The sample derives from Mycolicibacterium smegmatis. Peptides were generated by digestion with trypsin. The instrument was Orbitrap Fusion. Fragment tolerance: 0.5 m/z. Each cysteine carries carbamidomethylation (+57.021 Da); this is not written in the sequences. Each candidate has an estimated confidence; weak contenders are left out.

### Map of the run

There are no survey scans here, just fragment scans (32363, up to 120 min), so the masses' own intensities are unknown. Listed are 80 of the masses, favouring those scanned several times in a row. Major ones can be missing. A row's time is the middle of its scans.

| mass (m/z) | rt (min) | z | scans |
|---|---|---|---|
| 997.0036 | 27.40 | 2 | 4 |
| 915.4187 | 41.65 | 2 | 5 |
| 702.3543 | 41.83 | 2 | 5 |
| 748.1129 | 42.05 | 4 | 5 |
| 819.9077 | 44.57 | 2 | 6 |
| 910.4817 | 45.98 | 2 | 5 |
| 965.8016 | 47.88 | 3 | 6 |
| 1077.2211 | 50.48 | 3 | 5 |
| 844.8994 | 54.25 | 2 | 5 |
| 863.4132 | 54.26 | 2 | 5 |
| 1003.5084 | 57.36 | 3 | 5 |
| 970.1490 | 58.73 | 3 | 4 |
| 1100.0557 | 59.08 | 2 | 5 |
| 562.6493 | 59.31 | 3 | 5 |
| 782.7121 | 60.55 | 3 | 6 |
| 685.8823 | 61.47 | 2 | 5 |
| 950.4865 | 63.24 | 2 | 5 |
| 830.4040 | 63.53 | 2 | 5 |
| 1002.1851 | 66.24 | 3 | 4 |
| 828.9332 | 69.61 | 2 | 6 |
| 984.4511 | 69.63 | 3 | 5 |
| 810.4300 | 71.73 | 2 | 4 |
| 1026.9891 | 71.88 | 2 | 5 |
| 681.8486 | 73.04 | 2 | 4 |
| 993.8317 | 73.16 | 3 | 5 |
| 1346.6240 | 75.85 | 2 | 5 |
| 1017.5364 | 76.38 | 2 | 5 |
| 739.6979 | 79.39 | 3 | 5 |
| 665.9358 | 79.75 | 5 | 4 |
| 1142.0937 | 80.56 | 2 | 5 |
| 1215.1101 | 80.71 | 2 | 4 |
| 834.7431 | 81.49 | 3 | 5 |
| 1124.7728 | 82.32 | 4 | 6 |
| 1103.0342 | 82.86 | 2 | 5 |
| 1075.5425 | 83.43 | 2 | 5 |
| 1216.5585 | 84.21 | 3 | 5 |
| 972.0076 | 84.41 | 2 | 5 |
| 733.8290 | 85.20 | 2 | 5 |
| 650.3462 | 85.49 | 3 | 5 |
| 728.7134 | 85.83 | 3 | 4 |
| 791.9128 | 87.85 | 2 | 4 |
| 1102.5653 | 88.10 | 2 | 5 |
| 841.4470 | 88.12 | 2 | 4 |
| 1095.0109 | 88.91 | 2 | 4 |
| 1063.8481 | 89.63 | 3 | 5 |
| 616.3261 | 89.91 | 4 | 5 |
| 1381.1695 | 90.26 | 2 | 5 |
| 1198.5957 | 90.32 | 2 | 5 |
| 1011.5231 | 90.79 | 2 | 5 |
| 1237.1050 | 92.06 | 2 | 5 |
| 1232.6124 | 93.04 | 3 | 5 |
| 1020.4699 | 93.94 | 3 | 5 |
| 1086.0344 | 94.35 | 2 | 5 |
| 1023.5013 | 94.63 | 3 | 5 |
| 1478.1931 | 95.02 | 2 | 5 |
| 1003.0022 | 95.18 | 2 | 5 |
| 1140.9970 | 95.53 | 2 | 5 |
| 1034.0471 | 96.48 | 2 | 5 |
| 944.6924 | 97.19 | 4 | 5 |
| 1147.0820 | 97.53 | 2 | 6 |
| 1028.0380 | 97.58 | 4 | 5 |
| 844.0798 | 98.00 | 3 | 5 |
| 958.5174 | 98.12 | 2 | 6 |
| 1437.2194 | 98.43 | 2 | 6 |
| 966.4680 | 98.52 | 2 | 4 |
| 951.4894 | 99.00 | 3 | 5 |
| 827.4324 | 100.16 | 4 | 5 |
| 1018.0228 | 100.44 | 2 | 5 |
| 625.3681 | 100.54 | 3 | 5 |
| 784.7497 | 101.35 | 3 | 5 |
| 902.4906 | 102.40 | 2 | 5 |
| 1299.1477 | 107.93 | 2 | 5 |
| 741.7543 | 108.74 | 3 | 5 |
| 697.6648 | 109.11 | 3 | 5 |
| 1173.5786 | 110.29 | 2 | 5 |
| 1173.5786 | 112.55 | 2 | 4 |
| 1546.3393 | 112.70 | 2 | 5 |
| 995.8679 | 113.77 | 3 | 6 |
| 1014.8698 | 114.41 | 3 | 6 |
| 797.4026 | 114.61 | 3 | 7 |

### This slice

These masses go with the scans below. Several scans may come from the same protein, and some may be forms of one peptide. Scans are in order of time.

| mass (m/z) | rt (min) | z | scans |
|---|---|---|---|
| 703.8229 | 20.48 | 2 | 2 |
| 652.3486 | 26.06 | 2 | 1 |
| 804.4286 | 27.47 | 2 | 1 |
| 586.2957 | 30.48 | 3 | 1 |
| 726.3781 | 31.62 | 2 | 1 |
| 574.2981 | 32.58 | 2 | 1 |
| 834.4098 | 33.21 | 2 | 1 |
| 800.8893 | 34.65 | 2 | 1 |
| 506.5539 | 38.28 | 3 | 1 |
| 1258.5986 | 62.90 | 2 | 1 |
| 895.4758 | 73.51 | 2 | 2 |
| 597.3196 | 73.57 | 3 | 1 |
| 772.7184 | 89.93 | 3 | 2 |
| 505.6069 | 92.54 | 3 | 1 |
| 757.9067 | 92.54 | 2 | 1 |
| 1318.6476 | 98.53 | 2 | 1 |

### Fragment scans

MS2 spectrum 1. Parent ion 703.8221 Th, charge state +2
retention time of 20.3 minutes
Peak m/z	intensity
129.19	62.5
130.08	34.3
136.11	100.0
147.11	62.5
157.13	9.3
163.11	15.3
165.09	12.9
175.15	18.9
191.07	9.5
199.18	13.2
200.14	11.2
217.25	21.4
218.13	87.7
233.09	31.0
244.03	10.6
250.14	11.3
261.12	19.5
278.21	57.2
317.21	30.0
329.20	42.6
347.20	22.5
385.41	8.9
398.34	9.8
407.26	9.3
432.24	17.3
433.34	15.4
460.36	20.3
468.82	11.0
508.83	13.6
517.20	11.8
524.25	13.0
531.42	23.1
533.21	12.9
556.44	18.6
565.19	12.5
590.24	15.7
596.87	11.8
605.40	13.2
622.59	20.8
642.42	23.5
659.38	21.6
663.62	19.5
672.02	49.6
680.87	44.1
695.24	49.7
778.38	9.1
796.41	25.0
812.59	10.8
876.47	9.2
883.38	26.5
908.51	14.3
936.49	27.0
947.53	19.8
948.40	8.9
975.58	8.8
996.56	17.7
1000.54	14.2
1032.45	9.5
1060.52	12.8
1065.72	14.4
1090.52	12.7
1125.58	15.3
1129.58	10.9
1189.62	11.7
Peaks accounted for: {"129.19": "y1-H2O", "147.11": "y1", "218.13": "y2", "250.14": "a2", "261.12": "b2-NH3", "278.21": "b2", "329.20": "y3-H2O", "347.20": "y3", "407.26": "b3", "460.36": "y4", "531.42": "y5", "659.38": "y6", "695.24": "p-H2O 2+", "796.41": "y7", "876.47": "b7", "1000.54": "y9", "1032.45": "a9", "1060.52": "b9", "1129.58": "y10", "1189.62": "b10"}
Interpretation: YNEGM[Oxidation]HQAIEAK
Estimated probability: 0.99
Close rivals: none in contention
Protein: Protein translocase subunit SecA 1 (secA1, P71533)

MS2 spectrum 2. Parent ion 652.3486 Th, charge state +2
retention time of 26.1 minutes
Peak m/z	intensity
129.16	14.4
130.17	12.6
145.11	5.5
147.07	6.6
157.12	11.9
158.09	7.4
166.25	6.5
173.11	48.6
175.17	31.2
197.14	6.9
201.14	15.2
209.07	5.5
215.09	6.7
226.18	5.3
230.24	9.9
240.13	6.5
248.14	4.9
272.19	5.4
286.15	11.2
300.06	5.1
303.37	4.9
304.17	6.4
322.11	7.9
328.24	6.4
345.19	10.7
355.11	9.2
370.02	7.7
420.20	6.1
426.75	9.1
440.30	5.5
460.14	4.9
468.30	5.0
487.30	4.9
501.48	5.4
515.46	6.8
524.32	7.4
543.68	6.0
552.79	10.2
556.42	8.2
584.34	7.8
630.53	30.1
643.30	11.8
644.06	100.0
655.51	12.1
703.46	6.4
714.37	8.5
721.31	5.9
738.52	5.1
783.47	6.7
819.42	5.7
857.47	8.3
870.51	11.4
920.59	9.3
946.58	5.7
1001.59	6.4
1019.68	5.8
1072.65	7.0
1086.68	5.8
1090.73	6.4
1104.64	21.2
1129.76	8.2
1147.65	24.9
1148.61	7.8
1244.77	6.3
Peaks accounted for: {"129.16": "a1", "157.12": "y1-H2O", "175.17": "y1", "197.14": "b2-NH3", "215.09": "y2-NH3", "286.15": "y3-NH3", "303.37": "y3", "468.30": "b5-NH3", "556.42": "a6 or b12-H2O 2+", "584.34": "b6", "643.30": "p-H2O 2+", "655.51": "b7", "703.46": "y7-NH3", "738.52": "b8-H2O", "819.42": "y8", "870.51": "b9", "920.59": "y9", "1019.68": "y10", "1090.73": "y11", "1129.76": "b12", "1147.65": "y12", "1148.61": "y12 13C"}
Interpretation: RGAVTVATNMAGR
Estimated probability: 0.99
Close rivals: none in contention
Protein: Protein translocase subunit SecA 1 (secA1, P71533)

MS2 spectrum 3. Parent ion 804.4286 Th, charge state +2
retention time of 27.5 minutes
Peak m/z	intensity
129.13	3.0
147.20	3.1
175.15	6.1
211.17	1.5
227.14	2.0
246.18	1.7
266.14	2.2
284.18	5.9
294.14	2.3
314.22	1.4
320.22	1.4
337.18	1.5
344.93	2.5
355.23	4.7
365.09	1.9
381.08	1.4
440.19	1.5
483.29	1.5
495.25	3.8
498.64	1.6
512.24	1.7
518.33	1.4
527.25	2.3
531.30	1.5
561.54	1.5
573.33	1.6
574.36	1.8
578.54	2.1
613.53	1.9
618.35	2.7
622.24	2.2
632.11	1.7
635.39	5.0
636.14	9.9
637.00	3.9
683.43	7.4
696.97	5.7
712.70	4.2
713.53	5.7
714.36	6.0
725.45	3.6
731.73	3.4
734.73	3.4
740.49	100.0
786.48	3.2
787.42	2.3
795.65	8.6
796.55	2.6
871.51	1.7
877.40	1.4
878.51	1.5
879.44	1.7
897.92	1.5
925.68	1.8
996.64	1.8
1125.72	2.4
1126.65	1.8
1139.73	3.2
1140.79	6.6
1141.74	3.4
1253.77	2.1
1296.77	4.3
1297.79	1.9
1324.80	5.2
Peaks accounted for: {"147.20": "y1", "266.14": "y2-H2O", "284.18": "y2", "355.23": "y3", "483.29": "y4", "495.25": "b4-NH3", "683.43": "y6", "795.65": "p-H2O 2+", "996.64": "b9", "1125.72": "b10", "1126.65": "b10 13C", "1253.77": "b11", "1296.77": "a12", "1324.80": "b12"}
Interpretation: RILEGENLAEQAHK
Estimated probability: 0.99
Close rivals: none in contention
Protein: Protein translocase subunit SecA 1 (secA1, P71533)

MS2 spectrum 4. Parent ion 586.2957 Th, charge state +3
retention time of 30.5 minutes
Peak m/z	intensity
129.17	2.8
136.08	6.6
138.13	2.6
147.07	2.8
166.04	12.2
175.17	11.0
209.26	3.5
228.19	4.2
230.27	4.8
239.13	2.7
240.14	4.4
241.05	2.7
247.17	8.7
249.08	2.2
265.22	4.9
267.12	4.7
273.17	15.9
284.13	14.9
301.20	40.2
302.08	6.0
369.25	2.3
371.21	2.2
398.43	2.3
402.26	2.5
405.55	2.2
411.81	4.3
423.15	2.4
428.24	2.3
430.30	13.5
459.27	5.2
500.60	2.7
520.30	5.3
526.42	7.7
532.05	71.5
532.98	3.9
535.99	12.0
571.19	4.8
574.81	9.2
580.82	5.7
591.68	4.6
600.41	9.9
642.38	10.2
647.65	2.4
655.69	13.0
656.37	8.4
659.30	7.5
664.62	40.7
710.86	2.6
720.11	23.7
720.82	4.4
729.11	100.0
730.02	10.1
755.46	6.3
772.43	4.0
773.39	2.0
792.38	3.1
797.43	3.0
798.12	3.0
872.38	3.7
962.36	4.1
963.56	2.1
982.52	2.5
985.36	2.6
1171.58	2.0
Peaks accounted for: {"166.04": "y2 2+", "175.17": "y1", "273.17": "a2", "284.13": "b2-NH3", "301.20": "b2", "402.26": "a3", "430.30": "b3", "459.27": "y4", "500.60": "y9 2+", "532.05": "y14 3+", "535.99": "y10 2+", "600.41": "y11 2+", "642.38": "y6-NH3", "655.69": "y12-H2O 2+", "664.62": "y12 2+", "720.11": "y13-H2O 2+", "729.11": "y13 2+", "772.43": "y7", "773.39": "y7 13C", "797.43": "y14 2+", "872.38": "b7", "985.36": "b8"}
Interpretation: YHEQEANIIAEAGRR
Estimated probability: 0.99
Close rivals: none in contention
Protein: Protein translocase subunit SecA 1 (secA1, P71533)

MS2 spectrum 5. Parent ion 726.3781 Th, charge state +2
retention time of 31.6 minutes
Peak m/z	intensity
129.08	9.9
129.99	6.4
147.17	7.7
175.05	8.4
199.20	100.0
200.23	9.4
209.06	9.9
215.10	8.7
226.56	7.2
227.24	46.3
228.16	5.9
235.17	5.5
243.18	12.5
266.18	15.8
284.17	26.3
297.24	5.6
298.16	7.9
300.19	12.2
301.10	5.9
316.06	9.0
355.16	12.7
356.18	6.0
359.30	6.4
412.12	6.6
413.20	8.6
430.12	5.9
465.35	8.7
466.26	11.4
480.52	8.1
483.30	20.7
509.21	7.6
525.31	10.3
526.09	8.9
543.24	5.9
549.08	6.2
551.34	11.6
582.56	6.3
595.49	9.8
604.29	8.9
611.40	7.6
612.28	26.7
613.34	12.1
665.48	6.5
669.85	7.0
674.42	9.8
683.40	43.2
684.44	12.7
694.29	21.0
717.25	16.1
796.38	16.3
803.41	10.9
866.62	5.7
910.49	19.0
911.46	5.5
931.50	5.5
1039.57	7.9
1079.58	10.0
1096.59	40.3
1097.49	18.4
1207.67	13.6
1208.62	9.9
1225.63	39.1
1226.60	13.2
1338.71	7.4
Against scan 3, this peptide measures about 156.10 Da lighter. The peaks in common include scan 3's y1, y2, y3, y4 and y6.
Peaks accounted for: {"129.08": "y1-H2O", "147.17": "y1", "199.20": "a2", "209.06": "b2-H2O", "227.24": "b2", "266.18": "y2-H2O", "284.17": "y2", "355.16": "y3", "356.18": "b3", "413.20": "b4", "465.35": "y4-H2O", "466.26": "y4-NH3", "483.30": "y4", "525.31": "b5-NH3", "549.08": "y10 2+", "604.29": "y11-H2O 2+", "612.28": "y5", "665.48": "y6-H2O", "669.85": "y12 2+", "683.40": "y6", "684.44": "y6 13C", "717.25": "p-H2O 2+", "796.38": "y7", "910.49": "y8", "911.46": "y8 13C", "1039.57": "y9", "1079.58": "b10-H2O or y10-NH3", "1096.59": "y10", "1207.67": "y11-H2O", "1225.63": "y11", "1226.60": "y11 13C", "1338.71": "y12"}
Interpretation: ILEGENLAEQAHK
Estimated probability: 0.99
Close rivals: none in contention
Protein: Protein translocase subunit SecA 1 (secA1, P71533)

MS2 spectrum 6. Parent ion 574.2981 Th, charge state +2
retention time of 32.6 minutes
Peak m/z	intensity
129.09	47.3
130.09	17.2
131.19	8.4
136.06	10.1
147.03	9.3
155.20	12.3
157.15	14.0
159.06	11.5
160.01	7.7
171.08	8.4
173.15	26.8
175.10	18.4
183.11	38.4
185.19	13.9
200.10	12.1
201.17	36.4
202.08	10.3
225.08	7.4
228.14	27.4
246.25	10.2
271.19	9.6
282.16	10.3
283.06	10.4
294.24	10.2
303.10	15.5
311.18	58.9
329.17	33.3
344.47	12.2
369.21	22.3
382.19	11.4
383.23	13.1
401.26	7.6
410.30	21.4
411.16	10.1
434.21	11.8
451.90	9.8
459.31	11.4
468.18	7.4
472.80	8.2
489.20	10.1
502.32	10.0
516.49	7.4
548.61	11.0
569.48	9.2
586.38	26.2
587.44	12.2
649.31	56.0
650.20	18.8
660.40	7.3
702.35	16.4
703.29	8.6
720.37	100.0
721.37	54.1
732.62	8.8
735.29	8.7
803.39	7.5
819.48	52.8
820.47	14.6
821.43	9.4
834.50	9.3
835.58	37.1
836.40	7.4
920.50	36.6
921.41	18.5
Compared with scan 2, this peptide measures about 156.10 Da lighter. The peaks in common include that scan's y1, y3, y8 and y9.
Peaks accounted for: {"129.09": "b2", "157.15": "y1-H2O", "175.10": "y1", "200.10": "a3", "228.14": "b3", "303.10": "y3", "311.18": "b4-H2O", "329.17": "b4", "401.26": "y8-H2O 2+", "410.30": "b5-H2O or y8 2+", "434.21": "y4", "649.31": "y6", "650.20": "y6 13C", "702.35": "y7-H2O", "720.37": "y7", "721.37": "y7 13C", "819.48": "y8", "820.47": "y8 13C", "920.50": "y9", "921.41": "y9 13C"}
Interpretation: GAVTVATNMAGR
Estimated probability: 0.99
Close rivals: none in contention
Protein: Protein translocase subunit SecA 1 (secA1, P71533)

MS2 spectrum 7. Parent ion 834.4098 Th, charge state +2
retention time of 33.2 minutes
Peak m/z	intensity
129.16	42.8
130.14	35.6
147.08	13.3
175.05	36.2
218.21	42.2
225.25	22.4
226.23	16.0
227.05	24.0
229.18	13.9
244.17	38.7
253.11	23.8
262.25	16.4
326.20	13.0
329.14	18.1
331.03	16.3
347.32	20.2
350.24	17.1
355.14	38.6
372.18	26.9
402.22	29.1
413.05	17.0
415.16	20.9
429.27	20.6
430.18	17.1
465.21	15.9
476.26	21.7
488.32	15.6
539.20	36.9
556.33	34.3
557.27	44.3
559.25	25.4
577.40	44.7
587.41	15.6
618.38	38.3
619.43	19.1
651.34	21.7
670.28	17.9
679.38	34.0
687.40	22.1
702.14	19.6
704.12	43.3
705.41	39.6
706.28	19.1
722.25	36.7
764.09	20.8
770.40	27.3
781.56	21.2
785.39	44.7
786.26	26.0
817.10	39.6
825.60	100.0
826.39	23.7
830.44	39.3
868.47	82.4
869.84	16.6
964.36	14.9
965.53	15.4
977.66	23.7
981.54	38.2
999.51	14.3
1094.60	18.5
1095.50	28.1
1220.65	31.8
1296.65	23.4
Peaks accounted for: {"129.16": "y1-H2O", "147.08": "y1", "218.21": "y2", "227.05": "b2-NH3", "244.17": "b2", "329.14": "y3-H2O", "347.32": "y3", "355.14": "b3-NH3", "372.18": "b3", "476.26": "y4", "556.33": "b5-H2O", "557.27": "b5-NH3", "559.25": "y5-H2O", "577.40": "y5", "670.28": "b6-NH3", "687.40": "b6 or y6-H2O", "705.41": "y6", "706.28": "y6 13C", "770.40": "y13 2+", "825.60": "p-H2O 2+", "868.47": "y7", "981.54": "y8", "1094.60": "y9", "1296.65": "y11"}
Interpretation: QDQSDLIYKTEEAK
Estimated probability: 0.99
Close rivals: none in contention
Protein: Protein translocase subunit SecA 1 (secA1, P71533)

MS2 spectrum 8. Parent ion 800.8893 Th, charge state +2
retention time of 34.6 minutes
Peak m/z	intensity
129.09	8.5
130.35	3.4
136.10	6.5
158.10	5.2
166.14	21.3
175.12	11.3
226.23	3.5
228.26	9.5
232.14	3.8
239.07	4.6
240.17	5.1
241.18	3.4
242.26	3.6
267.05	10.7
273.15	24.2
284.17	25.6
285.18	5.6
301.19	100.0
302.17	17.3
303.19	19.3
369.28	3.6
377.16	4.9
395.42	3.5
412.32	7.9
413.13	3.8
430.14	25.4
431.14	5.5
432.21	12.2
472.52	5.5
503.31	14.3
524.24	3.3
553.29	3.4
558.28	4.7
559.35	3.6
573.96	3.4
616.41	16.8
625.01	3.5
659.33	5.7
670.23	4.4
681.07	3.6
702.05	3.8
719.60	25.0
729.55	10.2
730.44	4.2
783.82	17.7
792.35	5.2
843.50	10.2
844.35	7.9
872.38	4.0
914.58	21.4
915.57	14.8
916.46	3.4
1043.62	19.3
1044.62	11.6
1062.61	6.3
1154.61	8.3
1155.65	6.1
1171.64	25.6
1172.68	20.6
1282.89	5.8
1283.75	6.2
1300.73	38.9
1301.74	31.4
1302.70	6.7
Compared with scan 4, the neutral mass is about 156.10 Da lighter. The peaks in common include scan 4's b2, b3, b7 and y1. Shifted by that mass, divided by the ion's charge: that scan's y4 to 303.19 (y3 here), y7 to 616.41 (y6 here), y14 2+ to 719.60 (y13 2+ here).
Peaks accounted for: {"158.10": "y1-NH3", "175.12": "y1", "232.14": "y2", "273.15": "a2", "284.17": "b2-NH3", "301.19": "b2", "303.19": "y3", "412.32": "b3-H2O", "430.14": "b3", "431.14": "b3 13C", "432.21": "y4", "503.31": "y5", "558.28": "b4", "616.41": "y6", "659.33": "a5", "670.23": "b5-NH3", "719.60": "y13 2+", "729.55": "y7", "843.50": "y8", "872.38": "b7", "914.58": "y9", "915.57": "y9 13C", "1043.62": "y10", "1044.62": "y10 13C", "1154.61": "y11-NH3", "1155.65": "y11-NH3 13C", "1171.64": "y11", "1172.68": "y11 13C", "1283.75": "y12-NH3", "1300.73": "y12", "1301.74": "y12 13C"}
Interpretation: YHEQEANIIAEAGR
Estimated probability: 0.99
Close rivals: none in contention
Protein: Protein translocase subunit SecA 1 (secA1, P71533)

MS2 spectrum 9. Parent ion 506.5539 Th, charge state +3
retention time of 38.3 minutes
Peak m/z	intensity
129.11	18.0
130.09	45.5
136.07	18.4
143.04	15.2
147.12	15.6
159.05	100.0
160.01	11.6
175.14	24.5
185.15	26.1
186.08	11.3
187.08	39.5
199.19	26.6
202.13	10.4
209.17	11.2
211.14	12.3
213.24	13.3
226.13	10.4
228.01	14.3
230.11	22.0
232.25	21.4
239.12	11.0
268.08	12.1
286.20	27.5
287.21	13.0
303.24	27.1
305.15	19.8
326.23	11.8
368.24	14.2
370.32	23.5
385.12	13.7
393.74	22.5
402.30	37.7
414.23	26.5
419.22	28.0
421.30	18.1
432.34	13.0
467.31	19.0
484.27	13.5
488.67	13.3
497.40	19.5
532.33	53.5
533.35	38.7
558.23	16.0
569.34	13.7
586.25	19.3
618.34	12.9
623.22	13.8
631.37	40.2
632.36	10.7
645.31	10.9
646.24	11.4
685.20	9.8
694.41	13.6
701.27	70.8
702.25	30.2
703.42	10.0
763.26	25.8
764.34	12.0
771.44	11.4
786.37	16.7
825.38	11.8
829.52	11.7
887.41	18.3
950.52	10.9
Peaks accounted for: {"175.14": "y1", "202.13": "a2", "230.11": "b2", "286.20": "y2-NH3", "303.24": "y2", "402.30": "y3", "414.23": "b4-H2O", "484.27": "b9-H2O 2+", "533.35": "y4", "569.34": "b5", "631.37": "y5-NH3", "632.36": "y5-NH3 13C"}
Interpretation: DNMAHSVDDMVQR
Estimated probability: 0.99
Close rivals: none in contention
Protein: Protein translocase subunit SecA 1 (secA1, P71533)

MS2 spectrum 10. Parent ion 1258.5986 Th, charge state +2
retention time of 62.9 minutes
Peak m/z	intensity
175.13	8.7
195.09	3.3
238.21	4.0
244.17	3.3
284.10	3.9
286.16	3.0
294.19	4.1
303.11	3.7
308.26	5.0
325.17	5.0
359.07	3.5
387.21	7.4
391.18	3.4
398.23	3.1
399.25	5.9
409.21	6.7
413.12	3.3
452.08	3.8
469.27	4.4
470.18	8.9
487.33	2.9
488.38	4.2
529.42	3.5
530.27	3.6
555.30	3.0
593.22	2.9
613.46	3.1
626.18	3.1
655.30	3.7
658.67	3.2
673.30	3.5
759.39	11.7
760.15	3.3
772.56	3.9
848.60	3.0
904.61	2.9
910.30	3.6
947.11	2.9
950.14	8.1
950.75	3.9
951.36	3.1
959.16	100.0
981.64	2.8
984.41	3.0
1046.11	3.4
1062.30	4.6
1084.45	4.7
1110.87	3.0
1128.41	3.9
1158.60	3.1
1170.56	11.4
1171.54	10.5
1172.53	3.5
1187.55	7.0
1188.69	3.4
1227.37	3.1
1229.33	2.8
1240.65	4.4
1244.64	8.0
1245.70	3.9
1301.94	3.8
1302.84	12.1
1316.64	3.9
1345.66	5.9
Peaks accounted for: {"175.13": "y1", "303.11": "y2", "530.27": "y4", "673.30": "y13 2+", "759.39": "y7", "950.14": "y18-H2O 2+", "959.16": "y18 2+", "1170.56": "y11-NH3", "1171.54": "b11", "1172.53": "b11 13C", "1187.55": "y11", "1188.69": "y11 13C", "1345.66": "y13"}
Interpretation: GIDNEAPPLTYTGPSEDGTAQVQR
Estimated probability: 0.90
Close rivals: none in contention
Protein: Protein translocase subunit SecA 1 (secA1, P71533)

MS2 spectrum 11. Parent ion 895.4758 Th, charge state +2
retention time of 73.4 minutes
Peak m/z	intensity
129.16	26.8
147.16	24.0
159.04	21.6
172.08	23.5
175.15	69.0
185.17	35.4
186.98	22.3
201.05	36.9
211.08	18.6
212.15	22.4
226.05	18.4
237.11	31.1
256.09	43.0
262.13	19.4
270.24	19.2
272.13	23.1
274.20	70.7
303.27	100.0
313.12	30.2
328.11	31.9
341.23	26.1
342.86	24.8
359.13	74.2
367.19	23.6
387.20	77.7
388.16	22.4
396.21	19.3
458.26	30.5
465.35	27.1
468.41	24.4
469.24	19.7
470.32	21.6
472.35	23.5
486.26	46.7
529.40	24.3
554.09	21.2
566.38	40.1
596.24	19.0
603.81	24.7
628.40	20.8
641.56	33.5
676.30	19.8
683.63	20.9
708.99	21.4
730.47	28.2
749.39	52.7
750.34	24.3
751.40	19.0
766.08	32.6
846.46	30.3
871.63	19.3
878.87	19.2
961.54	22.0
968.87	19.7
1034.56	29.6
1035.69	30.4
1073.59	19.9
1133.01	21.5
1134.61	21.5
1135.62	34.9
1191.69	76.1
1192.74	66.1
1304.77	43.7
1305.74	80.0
Peaks accounted for: {"159.04": "b2", "175.15": "y1", "256.09": "b3-H2O", "274.20": "b3", "303.27": "y2", "387.20": "b4", "388.16": "b4 13C", "458.26": "a5", "468.41": "b5-H2O", "472.35": "y4-NH3", "486.26": "b5", "628.40": "a7", "749.39": "y6", "750.34": "y6 13C", "846.46": "y7-H2O", "1134.61": "y10", "1191.69": "y11", "1192.74": "y11 13C", "1304.77": "y12"}
Interpretation: GTDIVLGGNVDFLADKR
Estimated probability: 0.99
Close rivals: none in contention
Protein: Protein translocase subunit SecA 1 (secA1, P71533)

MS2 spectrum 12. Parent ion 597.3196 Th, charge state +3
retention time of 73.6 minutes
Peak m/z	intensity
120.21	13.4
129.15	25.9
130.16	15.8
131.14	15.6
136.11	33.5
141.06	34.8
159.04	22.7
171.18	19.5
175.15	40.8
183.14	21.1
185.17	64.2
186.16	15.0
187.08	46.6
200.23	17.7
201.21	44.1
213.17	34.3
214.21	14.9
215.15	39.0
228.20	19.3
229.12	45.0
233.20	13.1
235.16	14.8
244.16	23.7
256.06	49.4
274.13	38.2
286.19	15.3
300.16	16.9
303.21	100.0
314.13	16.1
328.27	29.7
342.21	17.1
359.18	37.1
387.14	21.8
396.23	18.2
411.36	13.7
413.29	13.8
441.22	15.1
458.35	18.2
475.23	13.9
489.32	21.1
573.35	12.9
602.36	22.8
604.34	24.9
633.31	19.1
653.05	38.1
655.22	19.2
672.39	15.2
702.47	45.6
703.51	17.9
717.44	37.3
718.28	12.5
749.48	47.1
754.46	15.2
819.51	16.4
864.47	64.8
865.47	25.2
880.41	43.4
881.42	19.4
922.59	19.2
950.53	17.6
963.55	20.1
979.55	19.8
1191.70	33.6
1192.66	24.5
Same neutral mass as scan 11, in a different charge state and at about the same time. Shared peaks include scan 11's b2, b3, b4, y1, y2, y6 and y11.
Peaks accounted for: {"120.21": "imm(F)", "141.06": "b2-H2O", "159.04": "b2", "175.15": "y1", "274.13": "b3", "286.19": "y2-NH3", "303.21": "y2", "387.14": "b4", "489.32": "y4", "602.36": "y5", "653.05": "y12 2+", "702.47": "y13 2+", "749.48": "y6", "864.47": "y7", "865.47": "y7 13C", "963.55": "y8", "1191.70": "y11", "1192.66": "y11 13C"}
Interpretation: GTDIVLGGNVDFLADKR
Estimated probability: 0.99
Close rivals: none in contention
Protein: Protein translocase subunit SecA 1 (secA1, P71533)

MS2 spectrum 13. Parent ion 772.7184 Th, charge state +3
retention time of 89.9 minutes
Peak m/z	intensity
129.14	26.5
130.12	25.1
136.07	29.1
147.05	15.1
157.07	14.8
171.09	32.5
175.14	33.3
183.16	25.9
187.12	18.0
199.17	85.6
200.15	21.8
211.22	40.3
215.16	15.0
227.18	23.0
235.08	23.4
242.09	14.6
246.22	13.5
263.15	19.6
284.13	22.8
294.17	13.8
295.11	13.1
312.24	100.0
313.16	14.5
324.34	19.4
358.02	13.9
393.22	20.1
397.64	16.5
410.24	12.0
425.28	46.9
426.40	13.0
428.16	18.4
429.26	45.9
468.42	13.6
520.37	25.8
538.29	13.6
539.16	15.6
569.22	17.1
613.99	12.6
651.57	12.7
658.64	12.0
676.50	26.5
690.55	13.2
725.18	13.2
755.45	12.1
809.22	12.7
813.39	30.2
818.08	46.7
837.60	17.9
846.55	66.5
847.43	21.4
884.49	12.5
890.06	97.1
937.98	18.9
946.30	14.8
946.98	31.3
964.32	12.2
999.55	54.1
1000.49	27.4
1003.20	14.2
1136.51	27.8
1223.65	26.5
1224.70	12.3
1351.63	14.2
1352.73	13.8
Peaks accounted for: {"136.07": "imm(Y)", "171.09": "a2", "175.14": "y1", "199.17": "b2", "246.22": "y2", "284.13": "a3", "294.17": "b3-H2O", "312.24": "b3", "393.22": "y3", "425.28": "b4", "426.40": "b4 13C", "520.37": "b5-H2O", "538.29": "b5 or b12-H2O 2+", "676.50": "y11 2+", "813.39": "y6", "818.08": "y14 2+", "837.60": "y15-H2O 2+", "846.55": "y15 2+", "890.06": "y16 2+", "999.55": "y7", "1000.49": "y7 13C", "1003.20": "y18 2+", "1136.51": "y8", "1223.65": "y9", "1224.70": "y9 13C", "1351.63": "y11", "1352.73": "y11 13C"}
Interpretation: TPLIISGPADGASHWYQEFAR
Estimated probability: 0.99
Close rivals: none in contention
Protein: Protein translocase subunit SecA 1 (secA1, P71533)

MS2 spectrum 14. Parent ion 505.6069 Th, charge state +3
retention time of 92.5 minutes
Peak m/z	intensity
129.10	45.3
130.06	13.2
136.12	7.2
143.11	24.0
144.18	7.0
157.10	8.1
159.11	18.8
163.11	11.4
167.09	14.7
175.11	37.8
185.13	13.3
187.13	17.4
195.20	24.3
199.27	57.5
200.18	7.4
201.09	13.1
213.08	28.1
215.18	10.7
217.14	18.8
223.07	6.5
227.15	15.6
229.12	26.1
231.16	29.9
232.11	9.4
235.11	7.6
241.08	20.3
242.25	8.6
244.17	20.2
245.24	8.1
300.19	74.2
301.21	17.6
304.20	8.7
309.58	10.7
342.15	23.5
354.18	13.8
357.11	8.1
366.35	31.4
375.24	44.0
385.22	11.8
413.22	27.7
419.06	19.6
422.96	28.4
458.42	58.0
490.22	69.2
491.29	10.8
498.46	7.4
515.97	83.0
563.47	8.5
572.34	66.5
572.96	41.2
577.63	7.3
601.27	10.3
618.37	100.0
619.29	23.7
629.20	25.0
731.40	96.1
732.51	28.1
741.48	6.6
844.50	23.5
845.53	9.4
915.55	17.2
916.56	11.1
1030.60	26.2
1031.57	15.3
Peaks accounted for: {"157.10": "y1-H2O", "175.11": "y1", "231.16": "a2", "241.08": "b2-H2O", "304.20": "y2", "354.18": "b3-H2O", "366.35": "y6 2+", "375.24": "y3", "422.96": "y7 2+", "458.42": "y8 2+", "490.22": "y4", "491.29": "y4 13C", "515.97": "y9 2+", "563.47": "y10-H2O 2+", "572.34": "y10 2+", "601.27": "y5-NH3", "618.37": "y5", "619.29": "y5 13C", "629.20": "y11 2+", "731.40": "y6", "732.51": "y6 13C", "844.50": "y7", "845.53": "y7 13C", "915.55": "y8", "916.56": "y8 13C", "1030.60": "y9", "1031.57": "y9 13C"}
Interpretation: EELLDALIKDAER
Estimated probability: 0.99
Close rivals: none in contention
Protein: Protein translocase subunit SecA 1 (secA1, P71533)

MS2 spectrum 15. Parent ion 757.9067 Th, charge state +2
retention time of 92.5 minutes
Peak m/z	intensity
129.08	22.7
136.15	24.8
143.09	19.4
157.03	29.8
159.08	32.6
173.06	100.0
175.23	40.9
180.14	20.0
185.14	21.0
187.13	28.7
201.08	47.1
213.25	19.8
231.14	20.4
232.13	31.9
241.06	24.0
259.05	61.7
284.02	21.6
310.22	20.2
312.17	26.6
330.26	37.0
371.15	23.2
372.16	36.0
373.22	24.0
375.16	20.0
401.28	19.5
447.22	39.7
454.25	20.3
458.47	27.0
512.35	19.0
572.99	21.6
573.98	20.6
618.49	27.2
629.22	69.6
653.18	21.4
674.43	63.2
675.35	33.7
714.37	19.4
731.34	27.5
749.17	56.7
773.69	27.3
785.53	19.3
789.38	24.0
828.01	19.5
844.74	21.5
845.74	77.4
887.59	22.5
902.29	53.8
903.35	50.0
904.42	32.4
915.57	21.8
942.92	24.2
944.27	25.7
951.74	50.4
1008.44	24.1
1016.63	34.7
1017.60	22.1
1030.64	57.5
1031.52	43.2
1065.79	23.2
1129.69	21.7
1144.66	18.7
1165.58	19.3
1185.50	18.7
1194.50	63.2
The same neutral mass as scan 14, in a different charge state and at about the same time. The peaks in common include scan 14's y1, y3, y5, y6, y8, y8 2+, y9 and y11 2+.
Peaks accounted for: {"157.03": "y1-H2O", "175.23": "y1", "231.14": "a2", "241.06": "b2-H2O", "259.05": "b2", "372.16": "b3", "375.16": "y3", "458.47": "y8 2+", "618.49": "y5", "629.22": "y11 2+", "653.18": "b6-H2O", "714.37": "y6-NH3", "731.34": "y6", "749.17": "p-H2O 2+", "915.57": "y8", "1008.44": "b9-NH3", "1030.64": "y9", "1031.52": "y9 13C"}
Interpretation: EELLDALIKDAER
Estimated probability: 0.99
Close rivals: none in contention
Protein: Protein translocase subunit SecA 1 (secA1, P71533)

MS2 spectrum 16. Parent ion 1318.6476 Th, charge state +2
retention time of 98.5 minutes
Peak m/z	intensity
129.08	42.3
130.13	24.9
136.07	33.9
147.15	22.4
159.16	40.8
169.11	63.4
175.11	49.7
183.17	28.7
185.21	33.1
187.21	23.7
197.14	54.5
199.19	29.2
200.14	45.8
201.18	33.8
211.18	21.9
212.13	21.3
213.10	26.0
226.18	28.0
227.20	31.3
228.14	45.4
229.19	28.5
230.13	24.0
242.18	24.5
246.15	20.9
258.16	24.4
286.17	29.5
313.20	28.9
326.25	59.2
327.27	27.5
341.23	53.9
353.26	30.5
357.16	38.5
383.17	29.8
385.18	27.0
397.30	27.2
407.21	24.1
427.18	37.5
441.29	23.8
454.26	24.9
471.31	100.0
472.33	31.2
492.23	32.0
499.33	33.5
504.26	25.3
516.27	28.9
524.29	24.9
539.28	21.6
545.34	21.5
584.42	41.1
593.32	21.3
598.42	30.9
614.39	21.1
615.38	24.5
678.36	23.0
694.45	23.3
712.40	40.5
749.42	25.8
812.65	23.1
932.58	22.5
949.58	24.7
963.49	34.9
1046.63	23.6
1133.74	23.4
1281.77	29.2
Peaks accounted for: {"129.08": "y1-H2O", "136.07": "imm(Y)", "147.15": "y1", "159.16": "imm(W)", "228.14": "y2-H2O", "246.15": "y2", "258.16": "a3", "286.17": "b3", "383.17": "b4", "454.26": "a5 or y4-NH3", "471.31": "y4", "472.33": "y4 13C", "584.42": "y5", "593.32": "b6-H2O", "694.45": "b7-H2O", "712.40": "b7", "812.65": "y7", "932.58": "y8-NH3", "949.58": "y8"}
Interpretation: GLDPVETPEEYEAAWHEVLPQVK
Estimated probability: 0.90
Close rivals: none in contention
Protein: Protein translocase subunit SecA 1 (secA1, P71533)

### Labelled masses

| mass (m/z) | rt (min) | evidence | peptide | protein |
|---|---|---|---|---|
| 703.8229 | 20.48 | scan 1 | YNEGM[Oxidation]HQAIEAK | secA1 |
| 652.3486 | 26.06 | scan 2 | RGAVTVATNMAGR | secA1 |
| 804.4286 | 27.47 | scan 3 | RILEGENLAEQAHK | secA1 |
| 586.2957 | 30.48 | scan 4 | YHEQEANIIAEAGRR | secA1 |
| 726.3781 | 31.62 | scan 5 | ILEGENLAEQAHK | secA1 |
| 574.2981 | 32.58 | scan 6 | GAVTVATNMAGR | secA1 |
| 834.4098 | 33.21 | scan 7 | QDQSDLIYKTEEAK | secA1 |
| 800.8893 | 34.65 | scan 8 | YHEQEANIIAEAGR | secA1 |
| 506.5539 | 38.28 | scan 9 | DNMAHSVDDMVQR | secA1 |
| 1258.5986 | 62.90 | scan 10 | GIDNEAPPLTYTGPSEDGTAQVQR | secA1 |
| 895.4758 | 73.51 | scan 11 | GTDIVLGGNVDFLADKR | secA1 |
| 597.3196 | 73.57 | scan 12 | GTDIVLGGNVDFLADKR | secA1 |
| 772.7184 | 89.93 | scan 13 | TPLIISGPADGASHWYQEFAR | secA1 |
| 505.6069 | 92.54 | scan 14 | EELLDALIKDAER | secA1 |
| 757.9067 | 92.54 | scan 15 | EELLDALIKDAER | secA1 |
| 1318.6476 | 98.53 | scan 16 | GLDPVETPEEYEAAWHEVLPQVK | secA1 |

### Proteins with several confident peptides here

- Scans 1, 2, 3, 4, 5, 6, 7, 8, 9, 10, 11, 12, 13, 14, 15 and 16: 14 peptides of Protein translocase subunit SecA 1 (secA1, P71533). These scans cover residues 185-197, 217-237, 327-338, 399-412, 461-504, 509-531, 658-671, 730-742 and 892-915 of its 953 residues.